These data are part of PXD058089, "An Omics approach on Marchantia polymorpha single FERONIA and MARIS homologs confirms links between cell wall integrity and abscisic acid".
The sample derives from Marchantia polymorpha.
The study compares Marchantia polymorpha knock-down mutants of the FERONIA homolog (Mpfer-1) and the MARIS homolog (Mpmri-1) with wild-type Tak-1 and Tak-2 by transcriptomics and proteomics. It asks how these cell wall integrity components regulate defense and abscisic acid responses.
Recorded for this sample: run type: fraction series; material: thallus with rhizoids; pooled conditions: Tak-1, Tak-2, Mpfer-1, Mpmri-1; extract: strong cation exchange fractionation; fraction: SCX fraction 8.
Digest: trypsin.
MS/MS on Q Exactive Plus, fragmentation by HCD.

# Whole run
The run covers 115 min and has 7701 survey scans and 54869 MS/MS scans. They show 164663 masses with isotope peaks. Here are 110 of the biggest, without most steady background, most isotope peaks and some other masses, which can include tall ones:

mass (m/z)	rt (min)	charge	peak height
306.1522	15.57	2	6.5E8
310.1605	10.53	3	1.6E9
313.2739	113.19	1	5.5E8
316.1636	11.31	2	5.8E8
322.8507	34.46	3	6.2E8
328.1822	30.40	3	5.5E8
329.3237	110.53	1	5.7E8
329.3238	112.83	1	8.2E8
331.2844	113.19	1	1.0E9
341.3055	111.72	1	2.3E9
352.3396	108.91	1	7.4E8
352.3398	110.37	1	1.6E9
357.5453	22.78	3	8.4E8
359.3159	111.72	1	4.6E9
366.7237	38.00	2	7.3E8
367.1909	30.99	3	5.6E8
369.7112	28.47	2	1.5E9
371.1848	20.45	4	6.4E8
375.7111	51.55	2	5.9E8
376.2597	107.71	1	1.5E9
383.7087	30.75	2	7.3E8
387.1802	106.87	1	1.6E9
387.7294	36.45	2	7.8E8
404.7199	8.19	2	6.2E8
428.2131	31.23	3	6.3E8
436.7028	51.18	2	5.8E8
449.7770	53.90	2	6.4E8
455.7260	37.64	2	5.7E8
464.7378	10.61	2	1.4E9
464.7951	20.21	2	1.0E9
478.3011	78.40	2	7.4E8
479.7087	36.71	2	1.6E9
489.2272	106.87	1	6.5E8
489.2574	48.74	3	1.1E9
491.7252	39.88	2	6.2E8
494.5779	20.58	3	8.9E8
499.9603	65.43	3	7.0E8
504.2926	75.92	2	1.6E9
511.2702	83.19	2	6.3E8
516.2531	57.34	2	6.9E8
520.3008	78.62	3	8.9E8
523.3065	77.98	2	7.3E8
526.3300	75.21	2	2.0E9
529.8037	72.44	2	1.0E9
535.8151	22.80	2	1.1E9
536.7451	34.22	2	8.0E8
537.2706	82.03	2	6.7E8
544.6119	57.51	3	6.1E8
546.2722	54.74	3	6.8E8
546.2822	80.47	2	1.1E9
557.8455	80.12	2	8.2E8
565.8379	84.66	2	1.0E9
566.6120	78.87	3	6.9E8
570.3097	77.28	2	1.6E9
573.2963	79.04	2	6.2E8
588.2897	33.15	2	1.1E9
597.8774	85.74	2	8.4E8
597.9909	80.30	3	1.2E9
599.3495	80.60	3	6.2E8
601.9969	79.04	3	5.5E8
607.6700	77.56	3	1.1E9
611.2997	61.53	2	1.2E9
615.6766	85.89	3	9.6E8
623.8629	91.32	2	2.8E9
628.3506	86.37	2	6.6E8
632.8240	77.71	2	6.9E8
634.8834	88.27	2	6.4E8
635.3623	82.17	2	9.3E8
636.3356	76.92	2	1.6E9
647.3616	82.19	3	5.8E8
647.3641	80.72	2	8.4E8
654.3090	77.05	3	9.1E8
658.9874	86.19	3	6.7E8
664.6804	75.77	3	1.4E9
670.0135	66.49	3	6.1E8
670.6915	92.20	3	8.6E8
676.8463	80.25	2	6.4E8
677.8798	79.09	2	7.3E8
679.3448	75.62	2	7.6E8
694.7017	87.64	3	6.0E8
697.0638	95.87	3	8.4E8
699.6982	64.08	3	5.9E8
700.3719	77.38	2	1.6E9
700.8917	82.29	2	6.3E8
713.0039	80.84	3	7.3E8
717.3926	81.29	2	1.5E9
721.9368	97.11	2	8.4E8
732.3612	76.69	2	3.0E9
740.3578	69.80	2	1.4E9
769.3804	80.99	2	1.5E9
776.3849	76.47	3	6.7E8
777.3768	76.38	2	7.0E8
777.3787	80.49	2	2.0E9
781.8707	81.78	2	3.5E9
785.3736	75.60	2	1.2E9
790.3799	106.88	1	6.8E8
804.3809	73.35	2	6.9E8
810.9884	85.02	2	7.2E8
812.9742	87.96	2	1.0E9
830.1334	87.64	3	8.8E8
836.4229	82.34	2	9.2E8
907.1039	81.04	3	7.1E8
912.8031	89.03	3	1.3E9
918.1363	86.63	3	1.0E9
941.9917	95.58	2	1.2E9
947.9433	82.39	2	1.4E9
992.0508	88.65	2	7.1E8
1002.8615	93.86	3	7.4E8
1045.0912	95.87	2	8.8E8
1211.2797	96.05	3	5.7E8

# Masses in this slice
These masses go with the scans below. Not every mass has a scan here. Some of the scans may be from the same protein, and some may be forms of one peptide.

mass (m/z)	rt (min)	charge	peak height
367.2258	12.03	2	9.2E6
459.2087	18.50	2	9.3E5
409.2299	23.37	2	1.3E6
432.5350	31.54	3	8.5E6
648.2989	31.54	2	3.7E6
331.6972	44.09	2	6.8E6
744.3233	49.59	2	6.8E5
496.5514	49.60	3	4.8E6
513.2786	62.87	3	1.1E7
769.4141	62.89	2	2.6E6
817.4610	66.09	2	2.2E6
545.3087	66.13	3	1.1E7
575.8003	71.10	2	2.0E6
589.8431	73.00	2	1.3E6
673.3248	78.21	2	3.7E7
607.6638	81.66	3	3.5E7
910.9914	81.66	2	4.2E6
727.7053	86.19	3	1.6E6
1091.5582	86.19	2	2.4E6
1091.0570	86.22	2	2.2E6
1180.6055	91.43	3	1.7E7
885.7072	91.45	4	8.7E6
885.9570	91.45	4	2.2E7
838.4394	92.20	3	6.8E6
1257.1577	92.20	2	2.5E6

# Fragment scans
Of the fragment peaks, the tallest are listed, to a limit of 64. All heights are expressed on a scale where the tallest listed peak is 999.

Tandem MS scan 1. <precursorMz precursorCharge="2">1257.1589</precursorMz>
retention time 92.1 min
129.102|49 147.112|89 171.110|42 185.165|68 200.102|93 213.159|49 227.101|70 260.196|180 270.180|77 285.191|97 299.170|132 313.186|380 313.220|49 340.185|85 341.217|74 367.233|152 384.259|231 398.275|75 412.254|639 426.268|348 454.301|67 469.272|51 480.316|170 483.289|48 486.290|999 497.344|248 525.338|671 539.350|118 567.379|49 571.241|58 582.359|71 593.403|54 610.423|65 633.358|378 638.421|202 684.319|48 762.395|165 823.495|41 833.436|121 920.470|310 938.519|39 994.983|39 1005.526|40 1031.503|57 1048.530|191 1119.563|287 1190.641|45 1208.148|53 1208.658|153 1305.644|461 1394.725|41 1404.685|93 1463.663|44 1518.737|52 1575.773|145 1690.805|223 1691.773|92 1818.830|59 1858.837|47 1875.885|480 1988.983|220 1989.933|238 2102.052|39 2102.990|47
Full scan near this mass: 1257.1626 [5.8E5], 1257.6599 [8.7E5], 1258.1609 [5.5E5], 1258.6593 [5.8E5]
Peptide call: LVGAAIIGQDGNVWAQSAEFPELK
Conf.: 99%
Matched peaks:
* 129.102 = y1-18
* 147.112 = y1
* 171.110 = int. IG
* 185.165 = a2
* 200.102 = int. AQ
* 213.159 = b2
* 227.101 = int. PE
* 260.196 = y2
* 270.180 = b3
* 299.170 = int. IGQ
* 313.186 = int. GAAI
* 313.220 = a4
* 340.185 = int. PEL
* 341.217 = b4
* 384.259 = a5
* 412.254 = b5
* 486.290 = y4
* 497.344 = a6
* 525.338 = b6
* 610.423 = a7
* 633.358 = y5
* 638.421 = b7
* 762.395 = y6
* 823.495 = b9
* 833.436 = y7
* 920.470 = y8
* 938.519 = b10
* 994.983 = y18(2+)
* 1031.503 = y9-17
* 1048.530 = y9
* 1119.563 = y10
* 1190.641 = b13-18
* 1208.658 = b13
* 1305.644 = y11
* 1394.725 = b14
* 1518.737 = y13
* 1575.773 = y14
* 1690.805 = y15
* 1858.837 = y17-17
* 1875.885 = y17
* 1988.983 = y18
* 2102.052 = y19

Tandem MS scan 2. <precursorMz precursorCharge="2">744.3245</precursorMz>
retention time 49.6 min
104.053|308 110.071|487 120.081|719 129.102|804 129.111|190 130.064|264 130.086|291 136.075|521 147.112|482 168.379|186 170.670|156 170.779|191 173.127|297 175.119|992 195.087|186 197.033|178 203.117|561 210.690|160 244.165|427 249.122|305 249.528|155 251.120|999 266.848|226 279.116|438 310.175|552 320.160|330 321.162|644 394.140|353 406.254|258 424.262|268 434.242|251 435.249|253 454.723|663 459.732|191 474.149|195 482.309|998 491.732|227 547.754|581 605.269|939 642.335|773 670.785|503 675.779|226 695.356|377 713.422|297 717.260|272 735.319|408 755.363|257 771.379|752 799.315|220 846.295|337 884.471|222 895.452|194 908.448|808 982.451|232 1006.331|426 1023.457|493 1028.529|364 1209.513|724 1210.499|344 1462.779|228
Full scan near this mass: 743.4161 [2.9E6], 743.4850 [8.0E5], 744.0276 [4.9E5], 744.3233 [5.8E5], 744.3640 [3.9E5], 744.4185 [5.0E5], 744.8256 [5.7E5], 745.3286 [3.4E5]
Peptide call: FMDADHEC[+57.0215]PPIR
Conf.: 99%
Matched peaks:
* 104.053 = immonium M
* 110.071 = immonium H
* 120.081 = immonium F
* 175.119 = y1
* 251.120 = a2
* 279.116 = b2
* 394.140 = b3
* 454.723 = y7(2+)
* 482.309 = y4
* 547.754 = y9(2+)
* 605.269 = y10(2+)
* 642.335 = y5
* 670.785 = y11(2+)
* 717.260 = b6
* 735.319 = parent-18(2+)
* 771.379 = y6
* 846.295 = b7
* 908.448 = y7
* 1006.331 = b8
* 1023.457 = y8
* 1209.513 = y10

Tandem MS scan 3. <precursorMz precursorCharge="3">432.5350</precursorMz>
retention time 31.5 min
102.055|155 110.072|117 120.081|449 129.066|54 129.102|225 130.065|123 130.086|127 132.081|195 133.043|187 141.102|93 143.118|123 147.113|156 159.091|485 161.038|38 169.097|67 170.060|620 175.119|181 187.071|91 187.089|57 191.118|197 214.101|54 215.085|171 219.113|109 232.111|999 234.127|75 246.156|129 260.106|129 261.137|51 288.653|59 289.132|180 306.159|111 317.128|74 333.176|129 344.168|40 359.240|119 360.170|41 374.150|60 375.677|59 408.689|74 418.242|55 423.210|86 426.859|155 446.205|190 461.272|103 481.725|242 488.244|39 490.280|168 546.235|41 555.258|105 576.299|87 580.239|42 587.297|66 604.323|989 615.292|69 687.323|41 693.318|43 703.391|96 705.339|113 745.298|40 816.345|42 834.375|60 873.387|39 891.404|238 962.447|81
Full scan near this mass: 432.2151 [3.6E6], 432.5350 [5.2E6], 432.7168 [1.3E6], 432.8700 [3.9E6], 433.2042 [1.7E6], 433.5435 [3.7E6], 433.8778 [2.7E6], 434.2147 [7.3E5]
Peptide call: WFAGEEDKGEK
Conf.: 99%
Matched peaks:
* 102.055 = immonium E
* 120.081 = immonium F
* 129.102 = y1-18
* 130.086 = y1-17
* 147.113 = y1
* 159.091 = immonium W
* 288.653 = y5(2+)
* 306.159 = a2
* 333.176 = y3
* 344.168 = y6-18(2+)
* 408.689 = y7-18(2+)
* 426.859 = parent-17(3+)
* 446.205 = y8(2+)
* 461.272 = y4
* 481.725 = y9(2+)
* 555.258 = y10(2+)
* 576.299 = y5
* 687.323 = y6-18
* 705.339 = y6
* 834.375 = y7
* 873.387 = y8-18
* 891.404 = y8
* 962.447 = y9

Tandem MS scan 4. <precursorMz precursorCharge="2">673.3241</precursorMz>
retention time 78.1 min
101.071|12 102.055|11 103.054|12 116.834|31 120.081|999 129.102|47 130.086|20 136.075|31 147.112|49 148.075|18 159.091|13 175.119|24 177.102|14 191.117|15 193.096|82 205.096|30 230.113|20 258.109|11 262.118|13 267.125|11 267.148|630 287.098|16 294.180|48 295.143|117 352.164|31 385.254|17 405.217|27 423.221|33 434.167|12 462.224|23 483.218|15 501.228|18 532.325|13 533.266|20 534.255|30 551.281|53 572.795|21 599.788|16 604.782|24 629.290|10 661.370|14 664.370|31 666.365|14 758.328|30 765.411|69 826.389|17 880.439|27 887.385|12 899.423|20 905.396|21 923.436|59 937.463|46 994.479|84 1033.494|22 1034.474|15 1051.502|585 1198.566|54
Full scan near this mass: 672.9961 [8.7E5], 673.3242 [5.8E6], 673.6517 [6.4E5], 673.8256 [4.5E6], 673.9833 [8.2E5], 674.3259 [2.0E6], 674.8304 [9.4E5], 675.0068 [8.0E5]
Peptide call: FFGGGDTLQEFK
Conf.: 99%
Matched peaks:
* 101.071 = immonium Q
* 102.055 = immonium E
* 120.081 = immonium F
* 129.102 = y1-18
* 130.086 = y1-17
* 147.112 = y1
* 177.102 = int. FG-28
* 205.096 = int. FG
* 230.113 = int. QE-28
* 258.109 = int. QE
* 262.118 = int. FGG
* 267.148 = a2
* 287.098 = int. GGGD
* 294.180 = y2
* 295.143 = b2
* 352.164 = b3
* 423.221 = y3
* 533.266 = y4-18
* 534.255 = y4-17
* 551.281 = y4
* 599.788 = y11(2+)
* 664.370 = y5
* 765.411 = y6
* 880.439 = y7
* 937.463 = y8
* 994.479 = y9
* 1033.494 = y10-18
* 1051.502 = y10
* 1198.566 = y11

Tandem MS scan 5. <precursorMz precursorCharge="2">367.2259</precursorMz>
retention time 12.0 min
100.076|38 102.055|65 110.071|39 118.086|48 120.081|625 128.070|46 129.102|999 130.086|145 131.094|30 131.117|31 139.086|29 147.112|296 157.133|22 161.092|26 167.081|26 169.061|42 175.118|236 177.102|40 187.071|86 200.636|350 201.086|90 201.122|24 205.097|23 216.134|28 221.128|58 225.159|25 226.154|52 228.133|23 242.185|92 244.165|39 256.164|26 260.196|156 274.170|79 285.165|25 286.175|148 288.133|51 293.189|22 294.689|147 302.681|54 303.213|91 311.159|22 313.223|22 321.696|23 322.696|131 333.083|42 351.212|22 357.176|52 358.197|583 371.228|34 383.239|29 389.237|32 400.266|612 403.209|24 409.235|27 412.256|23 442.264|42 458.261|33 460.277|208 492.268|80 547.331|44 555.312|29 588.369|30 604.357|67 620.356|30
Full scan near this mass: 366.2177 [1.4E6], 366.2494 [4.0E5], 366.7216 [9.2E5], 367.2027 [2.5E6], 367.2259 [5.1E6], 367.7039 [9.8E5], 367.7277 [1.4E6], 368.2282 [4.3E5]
Peptide call: no reliable match

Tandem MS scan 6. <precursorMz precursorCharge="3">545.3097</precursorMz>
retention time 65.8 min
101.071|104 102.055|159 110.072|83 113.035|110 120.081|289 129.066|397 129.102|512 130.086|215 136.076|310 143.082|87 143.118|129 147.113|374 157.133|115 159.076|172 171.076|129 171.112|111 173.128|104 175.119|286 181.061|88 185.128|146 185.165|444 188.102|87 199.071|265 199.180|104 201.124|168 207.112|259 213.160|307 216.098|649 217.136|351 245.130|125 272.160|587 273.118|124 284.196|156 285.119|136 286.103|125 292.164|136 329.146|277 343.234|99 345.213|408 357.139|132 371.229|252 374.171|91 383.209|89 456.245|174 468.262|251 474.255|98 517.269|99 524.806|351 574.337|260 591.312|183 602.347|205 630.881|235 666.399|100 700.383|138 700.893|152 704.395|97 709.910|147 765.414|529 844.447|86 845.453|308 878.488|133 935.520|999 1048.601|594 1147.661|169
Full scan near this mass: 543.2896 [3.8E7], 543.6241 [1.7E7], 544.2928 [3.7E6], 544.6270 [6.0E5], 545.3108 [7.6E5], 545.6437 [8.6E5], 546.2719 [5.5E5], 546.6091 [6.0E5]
Peptide call: TNSALVIGIYKEPTK
Conf.: 99%
Matched peaks:
* 102.055 = immonium E
* 129.102 = y1-18
* 130.086 = y1-17
* 136.076 = immonium Y
* 143.118 = int. IG-28
* 147.113 = y1
* 157.133 = int. AL-28
* 159.076 = int. SA
* 171.112 = int. IG
* 185.128 = int. AL
* 185.165 = int. LV-28
* 188.102 = a2
* 199.071 = b2-17
* 213.160 = int. LV
* 216.098 = b2
* 272.160 = int. SAL
* 273.118 = int. NSA
* 284.196 = int. ALV
* 285.119 = b3-18
* 286.103 = b3-17
* 292.164 = int. YK
* 345.213 = y3
* 357.139 = b4-17
* 371.229 = int. SALV
* 374.171 = b4
* 383.209 = y6(2+)
* 456.245 = y4-18
* 468.262 = y8(2+)
* 474.255 = y4
* 524.806 = y9(2+)
* 574.337 = y10(2+)
* 602.347 = y5
* 630.881 = y11(2+)
* 666.399 = y12(2+)
* 709.910 = y13(2+)
* 765.414 = y6
* 878.488 = y7
* 935.520 = y8
* 1048.601 = y9
* 1147.661 = y10

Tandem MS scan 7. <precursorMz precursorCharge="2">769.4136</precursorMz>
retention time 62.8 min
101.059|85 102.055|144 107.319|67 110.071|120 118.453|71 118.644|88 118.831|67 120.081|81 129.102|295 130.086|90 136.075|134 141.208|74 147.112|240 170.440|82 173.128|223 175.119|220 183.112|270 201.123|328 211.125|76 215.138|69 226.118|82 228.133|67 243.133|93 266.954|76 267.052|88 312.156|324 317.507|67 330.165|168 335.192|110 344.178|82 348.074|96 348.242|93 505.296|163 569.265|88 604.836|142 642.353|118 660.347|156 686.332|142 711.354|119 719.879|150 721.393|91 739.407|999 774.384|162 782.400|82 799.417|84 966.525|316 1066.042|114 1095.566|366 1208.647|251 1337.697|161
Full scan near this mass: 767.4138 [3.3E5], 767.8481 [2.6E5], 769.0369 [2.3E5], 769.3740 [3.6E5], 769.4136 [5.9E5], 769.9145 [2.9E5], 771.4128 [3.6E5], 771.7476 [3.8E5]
Peptide call: VTELENLPHGLSTK
Conf.: 99%
Matched peaks:
* 102.055 = immonium E
* 110.071 = immonium H
* 129.102 = y1-18
* 130.086 = y1-17
* 147.112 = y1
* 173.128 = a2
* 183.112 = b2-18
* 201.123 = b2
* 215.138 = int. EL-28
* 228.133 = int. NL
* 243.133 = int. EL
* 312.156 = b3-18
* 330.165 = b3
* 335.192 = y3
* 344.178 = int. TEL
* 505.296 = y5
* 604.836 = y11(2+)
* 642.353 = y6
* 660.347 = y12-18(2+)
* 686.332 = b6
* 719.879 = y13(2+)
* 721.393 = y7-18
* 739.407 = y7
* 782.400 = b7-17
* 799.417 = b7
* 966.525 = y9
* 1095.566 = y10
* 1208.647 = y11
* 1337.697 = y12

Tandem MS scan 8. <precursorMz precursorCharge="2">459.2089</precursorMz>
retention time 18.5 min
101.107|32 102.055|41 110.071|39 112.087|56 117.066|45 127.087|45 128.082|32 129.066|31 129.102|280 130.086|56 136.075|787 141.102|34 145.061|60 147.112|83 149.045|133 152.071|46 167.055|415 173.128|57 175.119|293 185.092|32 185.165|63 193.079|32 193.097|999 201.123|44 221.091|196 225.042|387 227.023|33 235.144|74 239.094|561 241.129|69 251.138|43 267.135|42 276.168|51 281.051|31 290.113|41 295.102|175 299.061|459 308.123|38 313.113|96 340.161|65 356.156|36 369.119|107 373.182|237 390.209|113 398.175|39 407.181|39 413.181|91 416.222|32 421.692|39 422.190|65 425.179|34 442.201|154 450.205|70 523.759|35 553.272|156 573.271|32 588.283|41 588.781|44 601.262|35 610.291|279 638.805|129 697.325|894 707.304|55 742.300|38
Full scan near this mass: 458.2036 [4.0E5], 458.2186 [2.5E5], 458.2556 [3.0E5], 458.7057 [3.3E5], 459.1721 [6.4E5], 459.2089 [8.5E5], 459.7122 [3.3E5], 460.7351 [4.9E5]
Peptide call: GYSGYNTR
Conf.: 99%
Matched peaks:
* 112.087 = immonium R-17
* 117.066 = int. SG-28
* 136.075 = immonium Y
* 145.061 = int. SG
* 175.119 = y1
* 193.097 = a2
* 221.091 = b2
* 276.168 = y2
* 290.113 = b3-18
* 308.123 = b3
* 340.161 = y6-18(2+)
* 373.182 = y3-17
* 390.209 = y3
* 421.692 = y7-18(2+)
* 450.205 = parent-18(2+)
* 553.272 = y4
* 610.291 = y5
* 697.325 = y6

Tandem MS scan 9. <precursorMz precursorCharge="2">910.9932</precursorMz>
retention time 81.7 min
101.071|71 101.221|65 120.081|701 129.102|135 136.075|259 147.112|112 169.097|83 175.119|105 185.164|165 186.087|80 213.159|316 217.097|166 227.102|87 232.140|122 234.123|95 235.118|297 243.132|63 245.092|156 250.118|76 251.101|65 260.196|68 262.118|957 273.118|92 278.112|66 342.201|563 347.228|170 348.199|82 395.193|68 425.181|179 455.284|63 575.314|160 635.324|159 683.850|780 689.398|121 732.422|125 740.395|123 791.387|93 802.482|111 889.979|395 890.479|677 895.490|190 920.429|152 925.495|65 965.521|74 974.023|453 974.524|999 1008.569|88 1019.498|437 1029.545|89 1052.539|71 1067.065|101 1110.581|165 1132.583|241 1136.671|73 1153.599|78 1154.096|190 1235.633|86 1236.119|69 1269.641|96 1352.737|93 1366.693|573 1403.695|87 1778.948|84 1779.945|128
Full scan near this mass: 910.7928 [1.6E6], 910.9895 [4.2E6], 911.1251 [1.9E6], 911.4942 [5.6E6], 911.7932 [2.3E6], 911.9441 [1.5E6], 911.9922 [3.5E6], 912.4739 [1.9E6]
Peptide call: VLELPHIVETDTLEGR
Conf.: 99%
Matched peaks:
* 175.119 = y1
* 185.164 = a2
* 213.159 = b2
* 232.140 = y2
* 342.201 = b3
* 455.284 = b4
* 575.314 = y5
* 635.324 = y11(2+)
* 683.850 = y12(2+)
* 689.398 = b6
* 740.395 = y13(2+)
* 791.387 = y7
* 802.482 = b7
* 920.429 = y8
* 1019.498 = y9
* 1132.583 = y10
* 1269.641 = y11
* 1366.693 = y12
Probable co-eluting peptide: FNYSSGQPAPESITDKIYGNTLSIK/3 at m/z 910.79, with y1 147.112, y2 260.196, b2 262.118, y3 347.228, b3 425.181, y7 732.422, y8 895.490, y9 1008.569, y10 1136.671, y12 1352.737, y16 1778.948

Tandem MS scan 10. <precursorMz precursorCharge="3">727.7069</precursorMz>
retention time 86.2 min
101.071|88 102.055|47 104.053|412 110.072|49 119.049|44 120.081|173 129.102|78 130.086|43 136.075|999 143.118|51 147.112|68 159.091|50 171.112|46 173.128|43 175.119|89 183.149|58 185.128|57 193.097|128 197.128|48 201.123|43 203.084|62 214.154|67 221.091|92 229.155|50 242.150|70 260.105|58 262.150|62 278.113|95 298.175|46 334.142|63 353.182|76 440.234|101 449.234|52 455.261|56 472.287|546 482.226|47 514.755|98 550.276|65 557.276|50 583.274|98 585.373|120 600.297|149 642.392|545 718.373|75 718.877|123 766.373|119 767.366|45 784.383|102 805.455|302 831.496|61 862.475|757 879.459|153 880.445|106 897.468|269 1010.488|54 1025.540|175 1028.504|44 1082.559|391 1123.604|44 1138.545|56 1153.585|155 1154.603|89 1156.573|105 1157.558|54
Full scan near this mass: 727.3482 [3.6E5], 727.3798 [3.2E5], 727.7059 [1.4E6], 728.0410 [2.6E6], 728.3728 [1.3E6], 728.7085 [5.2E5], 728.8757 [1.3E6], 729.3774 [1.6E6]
Peptide call: QLQETPSIMAGYGYGLPISR
Conf.: 99%
Matched peaks:
* 101.071 = a1
* 102.055 = immonium E
* 104.053 = immonium M
* 136.075 = immonium Y
* 143.118 = int. GL-28
* 171.112 = int. GL
* 173.128 = int. SI-28
* 175.119 = y1
* 193.097 = int. GY-28
* 201.123 = int. SI
* 203.084 = int. MA
* 214.154 = a2
* 221.091 = int. GY
* 242.150 = b2
* 260.105 = int. MAG
* 262.150 = y2
* 278.113 = int. GYG
* 298.175 = int. PSI
* 353.182 = b3-17
* 455.261 = y4-17
* 472.287 = y4
* 482.226 = b4-17
* 557.276 = int. PSIMAG
* 583.274 = b5-17
* 585.373 = y5
* 600.297 = b5
* 642.392 = y6
* 766.373 = b7-18
* 784.383 = b7
* 805.455 = y7
* 862.475 = y8
* 879.459 = b8-18
* 880.445 = b8-17
* 897.468 = b8
* 1010.488 = b9-18
* 1025.540 = y9
* 1028.504 = b9
* 1082.559 = y10
* 1138.545 = b11-18
* 1156.573 = b11

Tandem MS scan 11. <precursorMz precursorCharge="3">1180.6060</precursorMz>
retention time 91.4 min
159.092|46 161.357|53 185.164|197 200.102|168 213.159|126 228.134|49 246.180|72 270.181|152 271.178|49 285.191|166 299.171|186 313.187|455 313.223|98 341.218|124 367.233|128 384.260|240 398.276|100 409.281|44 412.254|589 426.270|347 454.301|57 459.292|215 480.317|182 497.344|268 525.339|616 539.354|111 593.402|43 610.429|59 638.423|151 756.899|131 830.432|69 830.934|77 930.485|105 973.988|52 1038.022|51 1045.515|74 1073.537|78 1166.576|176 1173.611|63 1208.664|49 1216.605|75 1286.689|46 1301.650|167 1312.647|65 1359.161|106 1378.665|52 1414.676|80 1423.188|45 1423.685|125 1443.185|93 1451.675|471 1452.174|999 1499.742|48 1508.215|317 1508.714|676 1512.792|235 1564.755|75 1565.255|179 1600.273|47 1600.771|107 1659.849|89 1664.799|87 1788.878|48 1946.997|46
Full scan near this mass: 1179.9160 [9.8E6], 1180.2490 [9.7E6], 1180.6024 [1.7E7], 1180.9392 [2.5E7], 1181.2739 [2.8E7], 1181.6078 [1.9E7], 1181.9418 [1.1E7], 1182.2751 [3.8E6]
Against scan 1, this peptide measures about 1026.49 Da heavier. Shared peaks include that scan's b2, b3, b4, b5, b6, b7 and b13. Moved by the same mass: scan 1's y1 to 1173.611 (y10 here), y2 to 1286.689 (y11 here), y4 to 1512.792 (y13 here), y5 to 1659.849 (y14 here), y6 to 1788.878 (y15 here).
Peptide call: LVGAAIIGQDGNVWAQSAEFPELKDNEIDNVVK
Conf.: 99%
Matched peaks:
* 159.092 = immonium W
* 185.164 = a2
* 200.102 = int. AQ
* 213.159 = b2
* 228.134 = int. VGA
* 246.180 = y2
* 270.181 = b3
* 299.171 = int. IGQ
* 313.187 = int. NVV
* 313.223 = a4
* 341.218 = b4
* 384.260 = a5
* 412.254 = b5
* 459.292 = y4
* 497.344 = a6
* 525.339 = b6
* 610.429 = a7
* 638.423 = b7
* 756.899 = y13(2+)
* 830.432 = y14(2+)
* 830.934 = y14(2+) M+1
* 930.485 = y8
* 973.988 = y17(2+)
* 1038.022 = y18(2+)
* 1045.515 = y9
* 1073.537 = y19(2+)
* 1166.576 = y20(2+)
* 1173.611 = y10
* 1208.664 = b13
* 1286.689 = y11
* 1301.650 = y23(2+)
* 1359.161 = y24(2+)
* 1414.676 = y25-17(2+)
* 1423.188 = y25(2+)
* 1423.685 = y25(2+) M+1
* 1443.185 = y26-17(2+)
* 1451.675 = y26(2+)
* 1452.174 = y26(2+) M+1
* 1499.742 = y27-17(2+)
* 1508.215 = y27(2+)
* 1508.714 = y27(2+) M+1
* 1512.792 = y13
* 1659.849 = y14
* 1788.878 = y15

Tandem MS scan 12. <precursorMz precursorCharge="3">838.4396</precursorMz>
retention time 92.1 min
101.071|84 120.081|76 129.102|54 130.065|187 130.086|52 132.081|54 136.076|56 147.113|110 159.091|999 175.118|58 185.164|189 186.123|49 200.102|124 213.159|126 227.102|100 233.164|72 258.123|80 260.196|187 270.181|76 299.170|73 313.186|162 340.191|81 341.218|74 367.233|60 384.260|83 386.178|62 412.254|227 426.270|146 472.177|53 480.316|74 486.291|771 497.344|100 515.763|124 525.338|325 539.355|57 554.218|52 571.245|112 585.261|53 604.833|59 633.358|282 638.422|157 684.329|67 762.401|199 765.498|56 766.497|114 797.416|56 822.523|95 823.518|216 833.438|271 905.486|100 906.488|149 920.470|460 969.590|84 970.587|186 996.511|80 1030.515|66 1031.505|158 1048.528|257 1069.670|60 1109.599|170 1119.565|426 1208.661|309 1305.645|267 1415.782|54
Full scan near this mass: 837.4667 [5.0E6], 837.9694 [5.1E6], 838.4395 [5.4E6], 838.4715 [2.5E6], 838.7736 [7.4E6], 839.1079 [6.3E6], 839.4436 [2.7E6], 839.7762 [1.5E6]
Same neutral mass as scan 1, at another charge and at about the same time. Shared peaks include scan 1's y4, y5, y6, y7, y8, y9, y10 and y11.
Peptide call: LVGAAIIGQDGNVWAQSAEFPELK
Conf.: 99%
Matched peaks:
* 101.071 = immonium Q
* 120.081 = immonium F
* 129.102 = y1-18
* 130.086 = y1-17
* 147.113 = y1
* 159.091 = immonium W
* 185.164 = a2
* 200.102 = int. AQ
* 213.159 = b2
* 227.102 = int. PE
* 258.123 = int. WA
* 260.196 = y2
* 270.181 = b3
* 299.170 = int. IGQ
* 313.186 = int. GAAI
* 341.218 = b4
* 384.260 = a5
* 412.254 = b5
* 486.291 = y4
* 497.344 = a6
* 515.763 = y9-18(2+)
* 525.338 = b6
* 633.358 = y5
* 638.422 = b7
* 762.401 = y6
* 833.438 = y7
* 920.470 = y8
* 1030.515 = y9-18
* 1031.505 = y9-17
* 1048.528 = y9
* 1109.599 = b12
* 1119.565 = y10
* 1208.661 = b13
* 1305.645 = y11

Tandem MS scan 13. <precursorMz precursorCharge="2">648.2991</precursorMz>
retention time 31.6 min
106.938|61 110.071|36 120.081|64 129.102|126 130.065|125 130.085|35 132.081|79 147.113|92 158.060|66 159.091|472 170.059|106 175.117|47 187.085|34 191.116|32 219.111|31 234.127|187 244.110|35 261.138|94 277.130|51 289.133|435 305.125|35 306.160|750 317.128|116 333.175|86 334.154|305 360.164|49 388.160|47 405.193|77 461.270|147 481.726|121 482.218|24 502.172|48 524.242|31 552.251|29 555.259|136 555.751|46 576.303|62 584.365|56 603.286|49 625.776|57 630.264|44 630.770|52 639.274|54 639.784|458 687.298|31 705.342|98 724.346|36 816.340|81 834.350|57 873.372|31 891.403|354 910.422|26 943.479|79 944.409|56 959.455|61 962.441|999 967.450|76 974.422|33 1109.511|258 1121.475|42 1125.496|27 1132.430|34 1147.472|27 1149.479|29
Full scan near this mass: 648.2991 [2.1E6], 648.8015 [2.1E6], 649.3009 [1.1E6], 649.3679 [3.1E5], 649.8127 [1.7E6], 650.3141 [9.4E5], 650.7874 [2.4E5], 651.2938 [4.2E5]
The same neutral mass as scan 3, in a different charge state and at about the same time. Recurring here: that scan's y3, y4, y5, y6, y8, y9, y9(2+) and y10(2+).
Peptide call: WFAGEEDKGEK
Conf.: 99%
Matched peaks:
* 120.081 = immonium F
* 129.102 = y1-18
* 130.085 = y1-17
* 147.113 = y1
* 159.091 = immonium W
* 191.116 = int. FA-28
* 219.111 = int. FA
* 306.160 = a2
* 333.175 = y3
* 334.154 = b2
* 405.193 = b3
* 461.270 = y4
* 481.726 = y9(2+)
* 482.218 = b8(2+)
* 555.259 = y10(2+)
* 576.303 = y5
* 639.784 = parent-17(2+)
* 705.342 = y6
* 891.403 = y8
* 962.441 = y9
* 1109.511 = y10
* 1149.479 = b10

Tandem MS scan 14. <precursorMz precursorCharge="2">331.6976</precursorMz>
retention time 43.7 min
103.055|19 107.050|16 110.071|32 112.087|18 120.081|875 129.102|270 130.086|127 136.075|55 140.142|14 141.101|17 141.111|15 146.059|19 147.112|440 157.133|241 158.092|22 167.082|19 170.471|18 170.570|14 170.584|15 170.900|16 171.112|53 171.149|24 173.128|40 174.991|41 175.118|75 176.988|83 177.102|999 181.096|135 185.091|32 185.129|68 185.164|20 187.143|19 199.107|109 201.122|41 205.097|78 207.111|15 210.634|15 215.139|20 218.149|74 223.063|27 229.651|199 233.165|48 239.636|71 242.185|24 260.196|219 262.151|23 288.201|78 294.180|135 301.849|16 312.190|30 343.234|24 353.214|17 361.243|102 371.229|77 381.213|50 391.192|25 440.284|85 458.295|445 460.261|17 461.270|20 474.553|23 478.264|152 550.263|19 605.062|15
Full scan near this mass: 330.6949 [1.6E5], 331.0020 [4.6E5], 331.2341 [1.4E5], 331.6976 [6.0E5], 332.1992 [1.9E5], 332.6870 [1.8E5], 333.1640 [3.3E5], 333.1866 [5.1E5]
Peptide call: unknown

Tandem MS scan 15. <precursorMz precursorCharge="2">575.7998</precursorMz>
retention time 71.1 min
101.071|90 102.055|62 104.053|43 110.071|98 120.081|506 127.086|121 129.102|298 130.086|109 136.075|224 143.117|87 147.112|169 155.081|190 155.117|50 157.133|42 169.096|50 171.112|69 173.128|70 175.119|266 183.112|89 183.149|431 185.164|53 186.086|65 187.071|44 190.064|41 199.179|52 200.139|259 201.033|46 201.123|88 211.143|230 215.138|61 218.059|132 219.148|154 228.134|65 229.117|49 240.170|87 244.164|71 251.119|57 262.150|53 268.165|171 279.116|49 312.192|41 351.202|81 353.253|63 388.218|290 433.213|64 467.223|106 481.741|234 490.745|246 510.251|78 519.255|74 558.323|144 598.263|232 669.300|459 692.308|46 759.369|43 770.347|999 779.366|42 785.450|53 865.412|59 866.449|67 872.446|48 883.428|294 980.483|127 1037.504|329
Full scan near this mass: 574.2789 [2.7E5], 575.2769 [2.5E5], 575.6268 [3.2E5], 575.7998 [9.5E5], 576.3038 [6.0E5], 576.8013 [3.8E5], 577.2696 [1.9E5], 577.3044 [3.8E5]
Peptide call: IGPLTAMYER
Conf.: 99%
Matched peaks:
* 102.055 = immonium E
* 104.053 = immonium M
* 127.086 = int. GP-28
* 136.075 = immonium Y
* 143.117 = a2
* 155.081 = int. GP
* 171.112 = b2
* 175.119 = y1
* 183.149 = int. PL-28
* 211.143 = int. PL
* 215.138 = int. LT
* 240.170 = a3
* 268.165 = b3
* 312.192 = int. PLT
* 433.213 = y7-18(2+)
* 467.223 = y3
* 481.741 = y8-18(2+)
* 490.745 = y8(2+)
* 510.251 = y9-18(2+)
* 519.255 = y9(2+)
* 598.263 = y4
* 669.300 = y5
* 770.347 = y6
* 883.428 = y7
* 980.483 = y8
* 1037.504 = y9

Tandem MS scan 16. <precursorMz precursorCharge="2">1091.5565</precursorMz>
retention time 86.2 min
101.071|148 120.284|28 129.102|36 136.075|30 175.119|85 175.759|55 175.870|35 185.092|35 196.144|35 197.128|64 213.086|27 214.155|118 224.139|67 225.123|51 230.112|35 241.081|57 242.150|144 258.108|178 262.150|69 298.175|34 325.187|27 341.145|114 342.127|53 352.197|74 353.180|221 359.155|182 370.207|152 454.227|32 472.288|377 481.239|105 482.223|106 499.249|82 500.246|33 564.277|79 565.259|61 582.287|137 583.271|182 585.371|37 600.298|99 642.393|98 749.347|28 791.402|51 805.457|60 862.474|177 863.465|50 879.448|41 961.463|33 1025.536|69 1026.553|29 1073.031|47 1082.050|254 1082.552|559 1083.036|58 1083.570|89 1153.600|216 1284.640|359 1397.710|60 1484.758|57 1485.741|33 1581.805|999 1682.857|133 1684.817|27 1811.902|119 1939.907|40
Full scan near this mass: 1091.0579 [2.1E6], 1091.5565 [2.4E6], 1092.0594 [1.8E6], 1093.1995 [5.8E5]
Peptide call: QLQETPSIMAGYGYGLPISR picked at isotope +1
Conf.: 99%
Matched peaks:
* 101.071 = a1
* 136.075 = immonium Y
* 175.119 = y1
* 185.092 = int. PS
* 214.155 = a2
* 224.139 = b2-18
* 225.123 = b2-17
* 230.112 = int. QE-28
* 242.150 = b2
* 258.108 = int. QE
* 262.150 = y2
* 298.175 = int. PSI
* 341.145 = int. QET-18
* 352.197 = b3-18
* 353.180 = b3-17
* 359.155 = int. QET
* 370.207 = b3
* 472.288 = y4
* 481.239 = b4-18
* 482.223 = b4-17
* 499.249 = b4
* 582.287 = b5-18
* 583.271 = b5-17
* 585.371 = y5
* 600.298 = b5
* 642.393 = y6
* 791.402 = y15(2+)
* 805.457 = y7
* 862.474 = y8
* 879.448 = b8-18
* 961.463 = y18-18(2+)
* 1025.536 = y9
* 1082.050 = parent-18(2+)
* 1082.552 = y10
* 1153.600 = y11
* 1284.640 = y12
* 1397.710 = y13
* 1484.758 = y14
* 1581.805 = y15
* 1682.857 = y16
* 1811.902 = y17

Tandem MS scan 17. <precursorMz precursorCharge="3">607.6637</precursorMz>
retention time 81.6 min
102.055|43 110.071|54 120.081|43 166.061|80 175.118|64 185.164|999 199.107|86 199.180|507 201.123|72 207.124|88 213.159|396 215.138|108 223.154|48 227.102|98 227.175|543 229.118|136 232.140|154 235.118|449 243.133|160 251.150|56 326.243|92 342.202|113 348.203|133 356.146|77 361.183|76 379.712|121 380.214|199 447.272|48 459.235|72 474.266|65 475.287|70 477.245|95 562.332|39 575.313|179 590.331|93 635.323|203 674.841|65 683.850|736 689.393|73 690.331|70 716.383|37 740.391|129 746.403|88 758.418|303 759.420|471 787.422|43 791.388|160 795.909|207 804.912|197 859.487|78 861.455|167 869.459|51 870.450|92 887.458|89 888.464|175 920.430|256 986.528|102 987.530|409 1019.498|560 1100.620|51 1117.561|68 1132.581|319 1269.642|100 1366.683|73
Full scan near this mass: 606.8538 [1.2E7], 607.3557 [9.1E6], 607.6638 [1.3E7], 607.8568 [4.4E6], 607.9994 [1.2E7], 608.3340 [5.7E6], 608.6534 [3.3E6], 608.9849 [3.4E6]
The same neutral mass as scan 9, at another charge and at about the same time. The peaks in common include scan 9's y8, y9, y10, y11, y11(2+), y12, y12(2+) and y13(2+).
Peptide call: VLELPHIVETDTLEGR
Conf.: 99%
Matched peaks:
* 102.055 = immonium E
* 110.071 = immonium H
* 175.118 = y1
* 185.164 = a2
* 201.123 = int. VE-28
* 207.124 = int. PH-28
* 213.159 = b2
* 215.138 = int. TL
* 223.154 = int. HI-28
* 229.118 = int. VE
* 232.140 = y2
* 235.118 = int. PH
* 243.133 = int. LE
* 251.150 = int. HI
* 342.202 = b3
* 348.203 = int. LPH
* 361.183 = y3
* 447.272 = int. PHIV
* 474.266 = y4
* 477.245 = int. ELPH
* 575.313 = y5
* 635.323 = y11(2+)
* 674.841 = y12-18(2+)
* 683.850 = y12(2+)
* 689.393 = b6
* 740.391 = y13(2+)
* 791.388 = y7
* 795.909 = y14-18(2+)
* 804.912 = y14(2+)
* 861.455 = y15(2+)
* 920.430 = y8
* 1019.498 = y9
* 1132.581 = y10
* 1269.642 = y11
* 1366.683 = y12

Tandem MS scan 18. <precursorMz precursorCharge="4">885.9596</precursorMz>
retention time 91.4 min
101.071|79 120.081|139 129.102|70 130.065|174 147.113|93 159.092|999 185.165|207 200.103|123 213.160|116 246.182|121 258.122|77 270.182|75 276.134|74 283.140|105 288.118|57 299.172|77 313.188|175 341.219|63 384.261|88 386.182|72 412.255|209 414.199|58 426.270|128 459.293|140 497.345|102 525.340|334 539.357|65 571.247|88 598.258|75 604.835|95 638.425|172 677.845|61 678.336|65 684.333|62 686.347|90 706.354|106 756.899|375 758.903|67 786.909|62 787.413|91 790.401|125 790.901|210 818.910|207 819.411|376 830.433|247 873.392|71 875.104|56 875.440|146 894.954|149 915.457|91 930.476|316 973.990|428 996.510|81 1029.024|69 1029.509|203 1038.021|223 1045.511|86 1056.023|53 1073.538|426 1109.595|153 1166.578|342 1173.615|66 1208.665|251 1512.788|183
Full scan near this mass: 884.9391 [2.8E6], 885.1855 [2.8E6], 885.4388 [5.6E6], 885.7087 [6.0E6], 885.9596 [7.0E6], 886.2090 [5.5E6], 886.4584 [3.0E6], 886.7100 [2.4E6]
Peptide call: LVGAAIIGQDGNVWAQSAEFPELKDNEIDNVVK picked at isotope +1
Conf.: 99%
Matched peaks:
* 101.071 = immonium Q
* 120.081 = immonium F
* 129.102 = y1-18
* 147.113 = y1
* 159.092 = immonium W
* 185.165 = a2
* 200.103 = int. AQ
* 213.160 = b2
* 246.182 = y2
* 258.122 = int. WA
* 270.182 = b3
* 288.118 = int. SAE
* 299.172 = int. IGQ
* 313.188 = int. NVV
* 341.219 = b4
* 384.261 = a5
* 386.182 = int. WAQ
* 412.255 = b5
* 414.199 = int. IGQD
* 459.293 = y4
* 497.345 = a6
* 525.340 = b6
* 638.425 = b7
* 756.899 = y13(2+)
* 830.433 = y14(2+)
* 894.954 = y15(2+)
* 973.990 = y17(2+)
* 1029.509 = y18-17(2+)
* 1038.021 = y18(2+)
* 1045.511 = y9
* 1073.538 = y19(2+)
* 1109.595 = b12
* 1166.578 = y20(2+)
* 1173.615 = y10
* 1208.665 = b13
* 1512.788 = y13

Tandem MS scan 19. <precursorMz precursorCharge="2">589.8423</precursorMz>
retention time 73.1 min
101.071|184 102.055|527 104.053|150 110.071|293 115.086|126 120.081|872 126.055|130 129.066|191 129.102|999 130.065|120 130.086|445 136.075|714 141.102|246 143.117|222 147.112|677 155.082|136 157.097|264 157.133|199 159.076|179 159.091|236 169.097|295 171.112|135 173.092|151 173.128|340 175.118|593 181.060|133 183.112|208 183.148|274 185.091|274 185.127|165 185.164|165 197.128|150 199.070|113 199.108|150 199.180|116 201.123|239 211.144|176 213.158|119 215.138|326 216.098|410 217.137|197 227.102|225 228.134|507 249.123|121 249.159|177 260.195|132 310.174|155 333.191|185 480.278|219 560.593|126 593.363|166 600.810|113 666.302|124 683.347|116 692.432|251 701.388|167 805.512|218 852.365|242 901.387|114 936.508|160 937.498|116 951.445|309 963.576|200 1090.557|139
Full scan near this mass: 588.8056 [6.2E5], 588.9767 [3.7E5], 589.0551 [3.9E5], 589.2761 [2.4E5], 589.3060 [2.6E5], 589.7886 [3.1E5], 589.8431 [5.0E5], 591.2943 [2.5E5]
Against scan 6, this peptide measures about 455.24 Da lighter. The peaks in common include that scan's b2 and y1. Shifted by that mass: scan 6's y6 to 310.174 (y2 here), y8 to 480.278 (y4 here), y9 to 593.363 (y5 here), y10 to 692.432 (y6 here).
Peptide call: TNSALVIGIYK
Conf.: 99%
Matched peaks:
* 129.102 = y1-18
* 130.086 = y1-17
* 136.075 = immonium Y
* 147.112 = y1
* 199.070 = b2-17
* 216.098 = b2
* 310.174 = y2
* 480.278 = y4
* 593.363 = y5
* 692.432 = y6
* 805.512 = y7
* 963.576 = y9

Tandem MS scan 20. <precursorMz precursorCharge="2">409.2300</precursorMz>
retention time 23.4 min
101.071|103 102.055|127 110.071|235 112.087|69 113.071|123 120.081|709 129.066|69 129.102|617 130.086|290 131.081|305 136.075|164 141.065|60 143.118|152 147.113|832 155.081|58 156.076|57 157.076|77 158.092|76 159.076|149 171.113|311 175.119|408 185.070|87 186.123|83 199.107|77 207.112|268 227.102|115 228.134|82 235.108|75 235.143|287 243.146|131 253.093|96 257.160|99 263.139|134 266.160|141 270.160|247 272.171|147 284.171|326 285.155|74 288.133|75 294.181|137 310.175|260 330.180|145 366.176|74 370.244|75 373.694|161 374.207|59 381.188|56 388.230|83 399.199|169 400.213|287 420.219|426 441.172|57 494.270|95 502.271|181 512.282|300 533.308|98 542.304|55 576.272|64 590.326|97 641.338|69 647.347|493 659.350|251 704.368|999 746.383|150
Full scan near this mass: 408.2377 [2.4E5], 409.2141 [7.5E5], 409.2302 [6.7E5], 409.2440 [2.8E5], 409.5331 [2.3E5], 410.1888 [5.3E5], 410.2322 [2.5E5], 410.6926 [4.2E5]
Peptide call: LGGGLGSTR
Conf.: 99%
Matched peaks:
* 112.087 = immonium R-17
* 143.118 = a2
* 158.092 = y1-17
* 171.113 = b2
* 175.119 = y1
* 228.134 = b3
* 257.160 = a4
* 285.155 = b4
* 420.219 = y4
* 533.308 = y5
* 590.326 = y6
* 647.347 = y7
* 704.368 = y8
Probable co-eluting peptide: ASFLDHK/2 at m/z 409.21, with y1 147.113, b2 159.076, y2 284.171, y3 399.199, y4 512.282, y5 659.350, y6 746.383

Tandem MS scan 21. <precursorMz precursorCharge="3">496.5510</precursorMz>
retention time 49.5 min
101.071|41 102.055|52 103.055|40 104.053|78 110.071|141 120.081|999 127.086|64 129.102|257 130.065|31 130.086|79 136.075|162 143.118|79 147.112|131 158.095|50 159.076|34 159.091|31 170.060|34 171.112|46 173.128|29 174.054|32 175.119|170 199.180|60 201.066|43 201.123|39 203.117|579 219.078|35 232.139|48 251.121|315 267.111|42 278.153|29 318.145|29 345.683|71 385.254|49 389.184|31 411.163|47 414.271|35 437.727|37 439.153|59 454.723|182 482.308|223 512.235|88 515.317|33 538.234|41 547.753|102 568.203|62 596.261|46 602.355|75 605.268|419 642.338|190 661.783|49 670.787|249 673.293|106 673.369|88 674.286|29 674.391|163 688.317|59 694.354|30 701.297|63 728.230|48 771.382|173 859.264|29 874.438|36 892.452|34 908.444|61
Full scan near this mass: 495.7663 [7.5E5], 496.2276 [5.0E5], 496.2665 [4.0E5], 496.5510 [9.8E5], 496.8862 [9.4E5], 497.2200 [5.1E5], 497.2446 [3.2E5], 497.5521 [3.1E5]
The same neutral mass as scan 2, at another charge and at about the same time. Recurring here: scan 2's y4, y5, y6, y7, y7(2+), y9(2+), y10(2+) and y11(2+).
Peptide call: FMDADHEC[+57.0215]PPIR
Conf.: 99%
Matched peaks:
* 102.055 = immonium E
* 104.053 = immonium M
* 110.071 = immonium H
* 120.081 = immonium F
* 175.119 = y1
* 251.121 = a2
* 385.254 = y3
* 439.153 = int. DADH
* 454.723 = y7(2+)
* 482.308 = y4
* 512.235 = y8(2+)
* 547.753 = y9(2+)
* 596.261 = y10-18(2+)
* 605.268 = y10(2+)
* 642.338 = y5
* 661.783 = y11-18(2+)
* 670.787 = y11(2+)
* 771.382 = y6
* 908.444 = y7

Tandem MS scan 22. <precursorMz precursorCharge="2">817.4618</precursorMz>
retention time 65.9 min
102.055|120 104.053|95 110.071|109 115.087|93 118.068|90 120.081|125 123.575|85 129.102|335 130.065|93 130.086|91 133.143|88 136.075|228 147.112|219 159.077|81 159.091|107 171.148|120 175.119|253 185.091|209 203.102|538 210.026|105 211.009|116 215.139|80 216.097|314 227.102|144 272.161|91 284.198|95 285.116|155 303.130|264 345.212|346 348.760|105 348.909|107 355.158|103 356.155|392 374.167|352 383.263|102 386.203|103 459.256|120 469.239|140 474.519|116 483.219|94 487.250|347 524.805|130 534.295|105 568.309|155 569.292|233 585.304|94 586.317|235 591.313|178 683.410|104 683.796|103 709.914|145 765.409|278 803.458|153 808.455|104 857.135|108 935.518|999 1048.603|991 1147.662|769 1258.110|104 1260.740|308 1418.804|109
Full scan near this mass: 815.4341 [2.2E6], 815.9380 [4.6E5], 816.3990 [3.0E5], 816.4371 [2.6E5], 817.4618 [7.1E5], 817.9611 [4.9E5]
The same neutral mass as scan 6, at another charge and at about the same time. The peaks in common include scan 6's y1, y3, y6, y8, y9, y9(2+), y10 and y13(2+).
Peptide call: TNSALVIGIYKEPTK
Conf.: 99%
Matched peaks:
* 102.055 = immonium E
* 129.102 = y1-18
* 130.086 = y1-17
* 136.075 = immonium Y
* 147.112 = y1
* 159.077 = int. SA
* 216.097 = b2
* 227.102 = int. EP
* 272.161 = int. SAL
* 284.198 = int. ALV
* 285.116 = b3-18
* 303.130 = b3
* 345.212 = y3
* 356.155 = b4-18
* 374.167 = b4
* 383.263 = int. LVIG
* 386.203 = int. NSAL
* 459.256 = y8-18(2+)
* 469.239 = b5-18
* 487.250 = b5
* 524.805 = y9(2+)
* 534.295 = int. IYKE
* 568.309 = b6-18
* 569.292 = b6-17
* 586.317 = b6
* 709.914 = y13(2+)
* 765.409 = y6
* 808.455 = parent-18(2+)
* 935.518 = y8
* 1048.603 = y9
* 1147.662 = y10
* 1260.740 = y11
* 1418.804 = y13

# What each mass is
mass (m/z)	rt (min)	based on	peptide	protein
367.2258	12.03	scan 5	unknown	-
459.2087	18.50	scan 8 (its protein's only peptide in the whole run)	GYSGYNTR	SGNH hydrolase-type esterase domain-containing protein (A0AAF6BLI6) (rests on one peptide)
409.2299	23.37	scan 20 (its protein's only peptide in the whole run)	LGGGLGSTR	U1 small nuclear ribonucleoprotein 70 kDa (A0A176WLQ9) (rests on one peptide)
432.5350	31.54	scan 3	WFAGEEDKGEK	Phosphoglycerate kinase (A0A176VSJ0)
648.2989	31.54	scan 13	WFAGEEDKGEK	Phosphoglycerate kinase (A0A176VSJ0)
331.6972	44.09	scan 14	unknown	-
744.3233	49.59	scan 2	FMDADHEC[+57.0215]PPIR	Protein-serine/threonine kinase (A0AAF6B4G9)
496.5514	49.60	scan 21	FMDADHEC[+57.0215]PPIR	Protein-serine/threonine kinase (A0AAF6B4G9)
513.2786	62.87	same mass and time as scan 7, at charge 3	VTELENLPHGLSTK	Protein-serine/threonine kinase (A0AAF6B4G9)
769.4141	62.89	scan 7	VTELENLPHGLSTK	Protein-serine/threonine kinase (A0AAF6B4G9)
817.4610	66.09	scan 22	TNSALVIGIYKEPTK	Profilin (A0A2R6XIL1)
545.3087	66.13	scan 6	TNSALVIGIYKEPTK	Profilin (A0A2R6XIL1)
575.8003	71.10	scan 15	IGPLTAMYER	Phosphoglycerate kinase (A0A176VSJ0)
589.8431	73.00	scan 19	TNSALVIGIYK	Profilin (A0A2R6XIL1)
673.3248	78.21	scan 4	FFGGGDTLQEFK	Phosphoglycerate kinase (A0A176VSJ0)
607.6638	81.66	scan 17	VLELPHIVETDTLEGR	Phosphoglycerate kinase (A0A176VSJ0)
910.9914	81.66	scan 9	VLELPHIVETDTLEGR	Phosphoglycerate kinase (A0A176VSJ0)
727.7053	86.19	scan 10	QLQETPSIMAGYGYGLPISR	Protein-serine/threonine kinase (A0AAF6B4G9)
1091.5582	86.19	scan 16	QLQETPSIMAGYGYGLPISR picked at isotope +1	Protein-serine/threonine kinase (A0AAF6B4G9)
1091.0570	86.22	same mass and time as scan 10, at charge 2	QLQETPSIMAGYGYGLPISR	Protein-serine/threonine kinase (A0AAF6B4G9)
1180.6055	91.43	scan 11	LVGAAIIGQDGNVWAQSAEFPELKDNEIDNVVK	Profilin (A0A2R6XIL1)
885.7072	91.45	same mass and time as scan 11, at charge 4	LVGAAIIGQDGNVWAQSAEFPELKDNEIDNVVK	Profilin (A0A2R6XIL1)
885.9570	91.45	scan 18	LVGAAIIGQDGNVWAQSAEFPELKDNEIDNVVK picked at isotope +1	Profilin (A0A2R6XIL1)
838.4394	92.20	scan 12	LVGAAIIGQDGNVWAQSAEFPELK	Profilin (A0A2R6XIL1)
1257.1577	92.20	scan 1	LVGAAIIGQDGNVWAQSAEFPELK	Profilin (A0A2R6XIL1)

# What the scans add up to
- Scans 1, 6, 11, 12, 18, 19 and 22: 4 peptides of Profilin (MARPO_0013s0121, A0A2R6XIL1). These scans cover residues 21-53 and 98-112 of its 132 residues.
- Scans 2, 7, 10, 16 and 21: 3 peptides of Protein-serine/threonine kinase (Mp_3g24810, A0AAF6B4G9). These scans cover residues 73-86, 263-274 and 321-340 of its 377 residues.
- Scans 3, 4, 9, 13, 15 and 17: 4 peptides of Phosphoglycerate kinase (AXG93_1713s1010, A0A176VSJ0). These scans cover residues 166-176, 250-259, 306-321 and 398-409 of its 482 residues.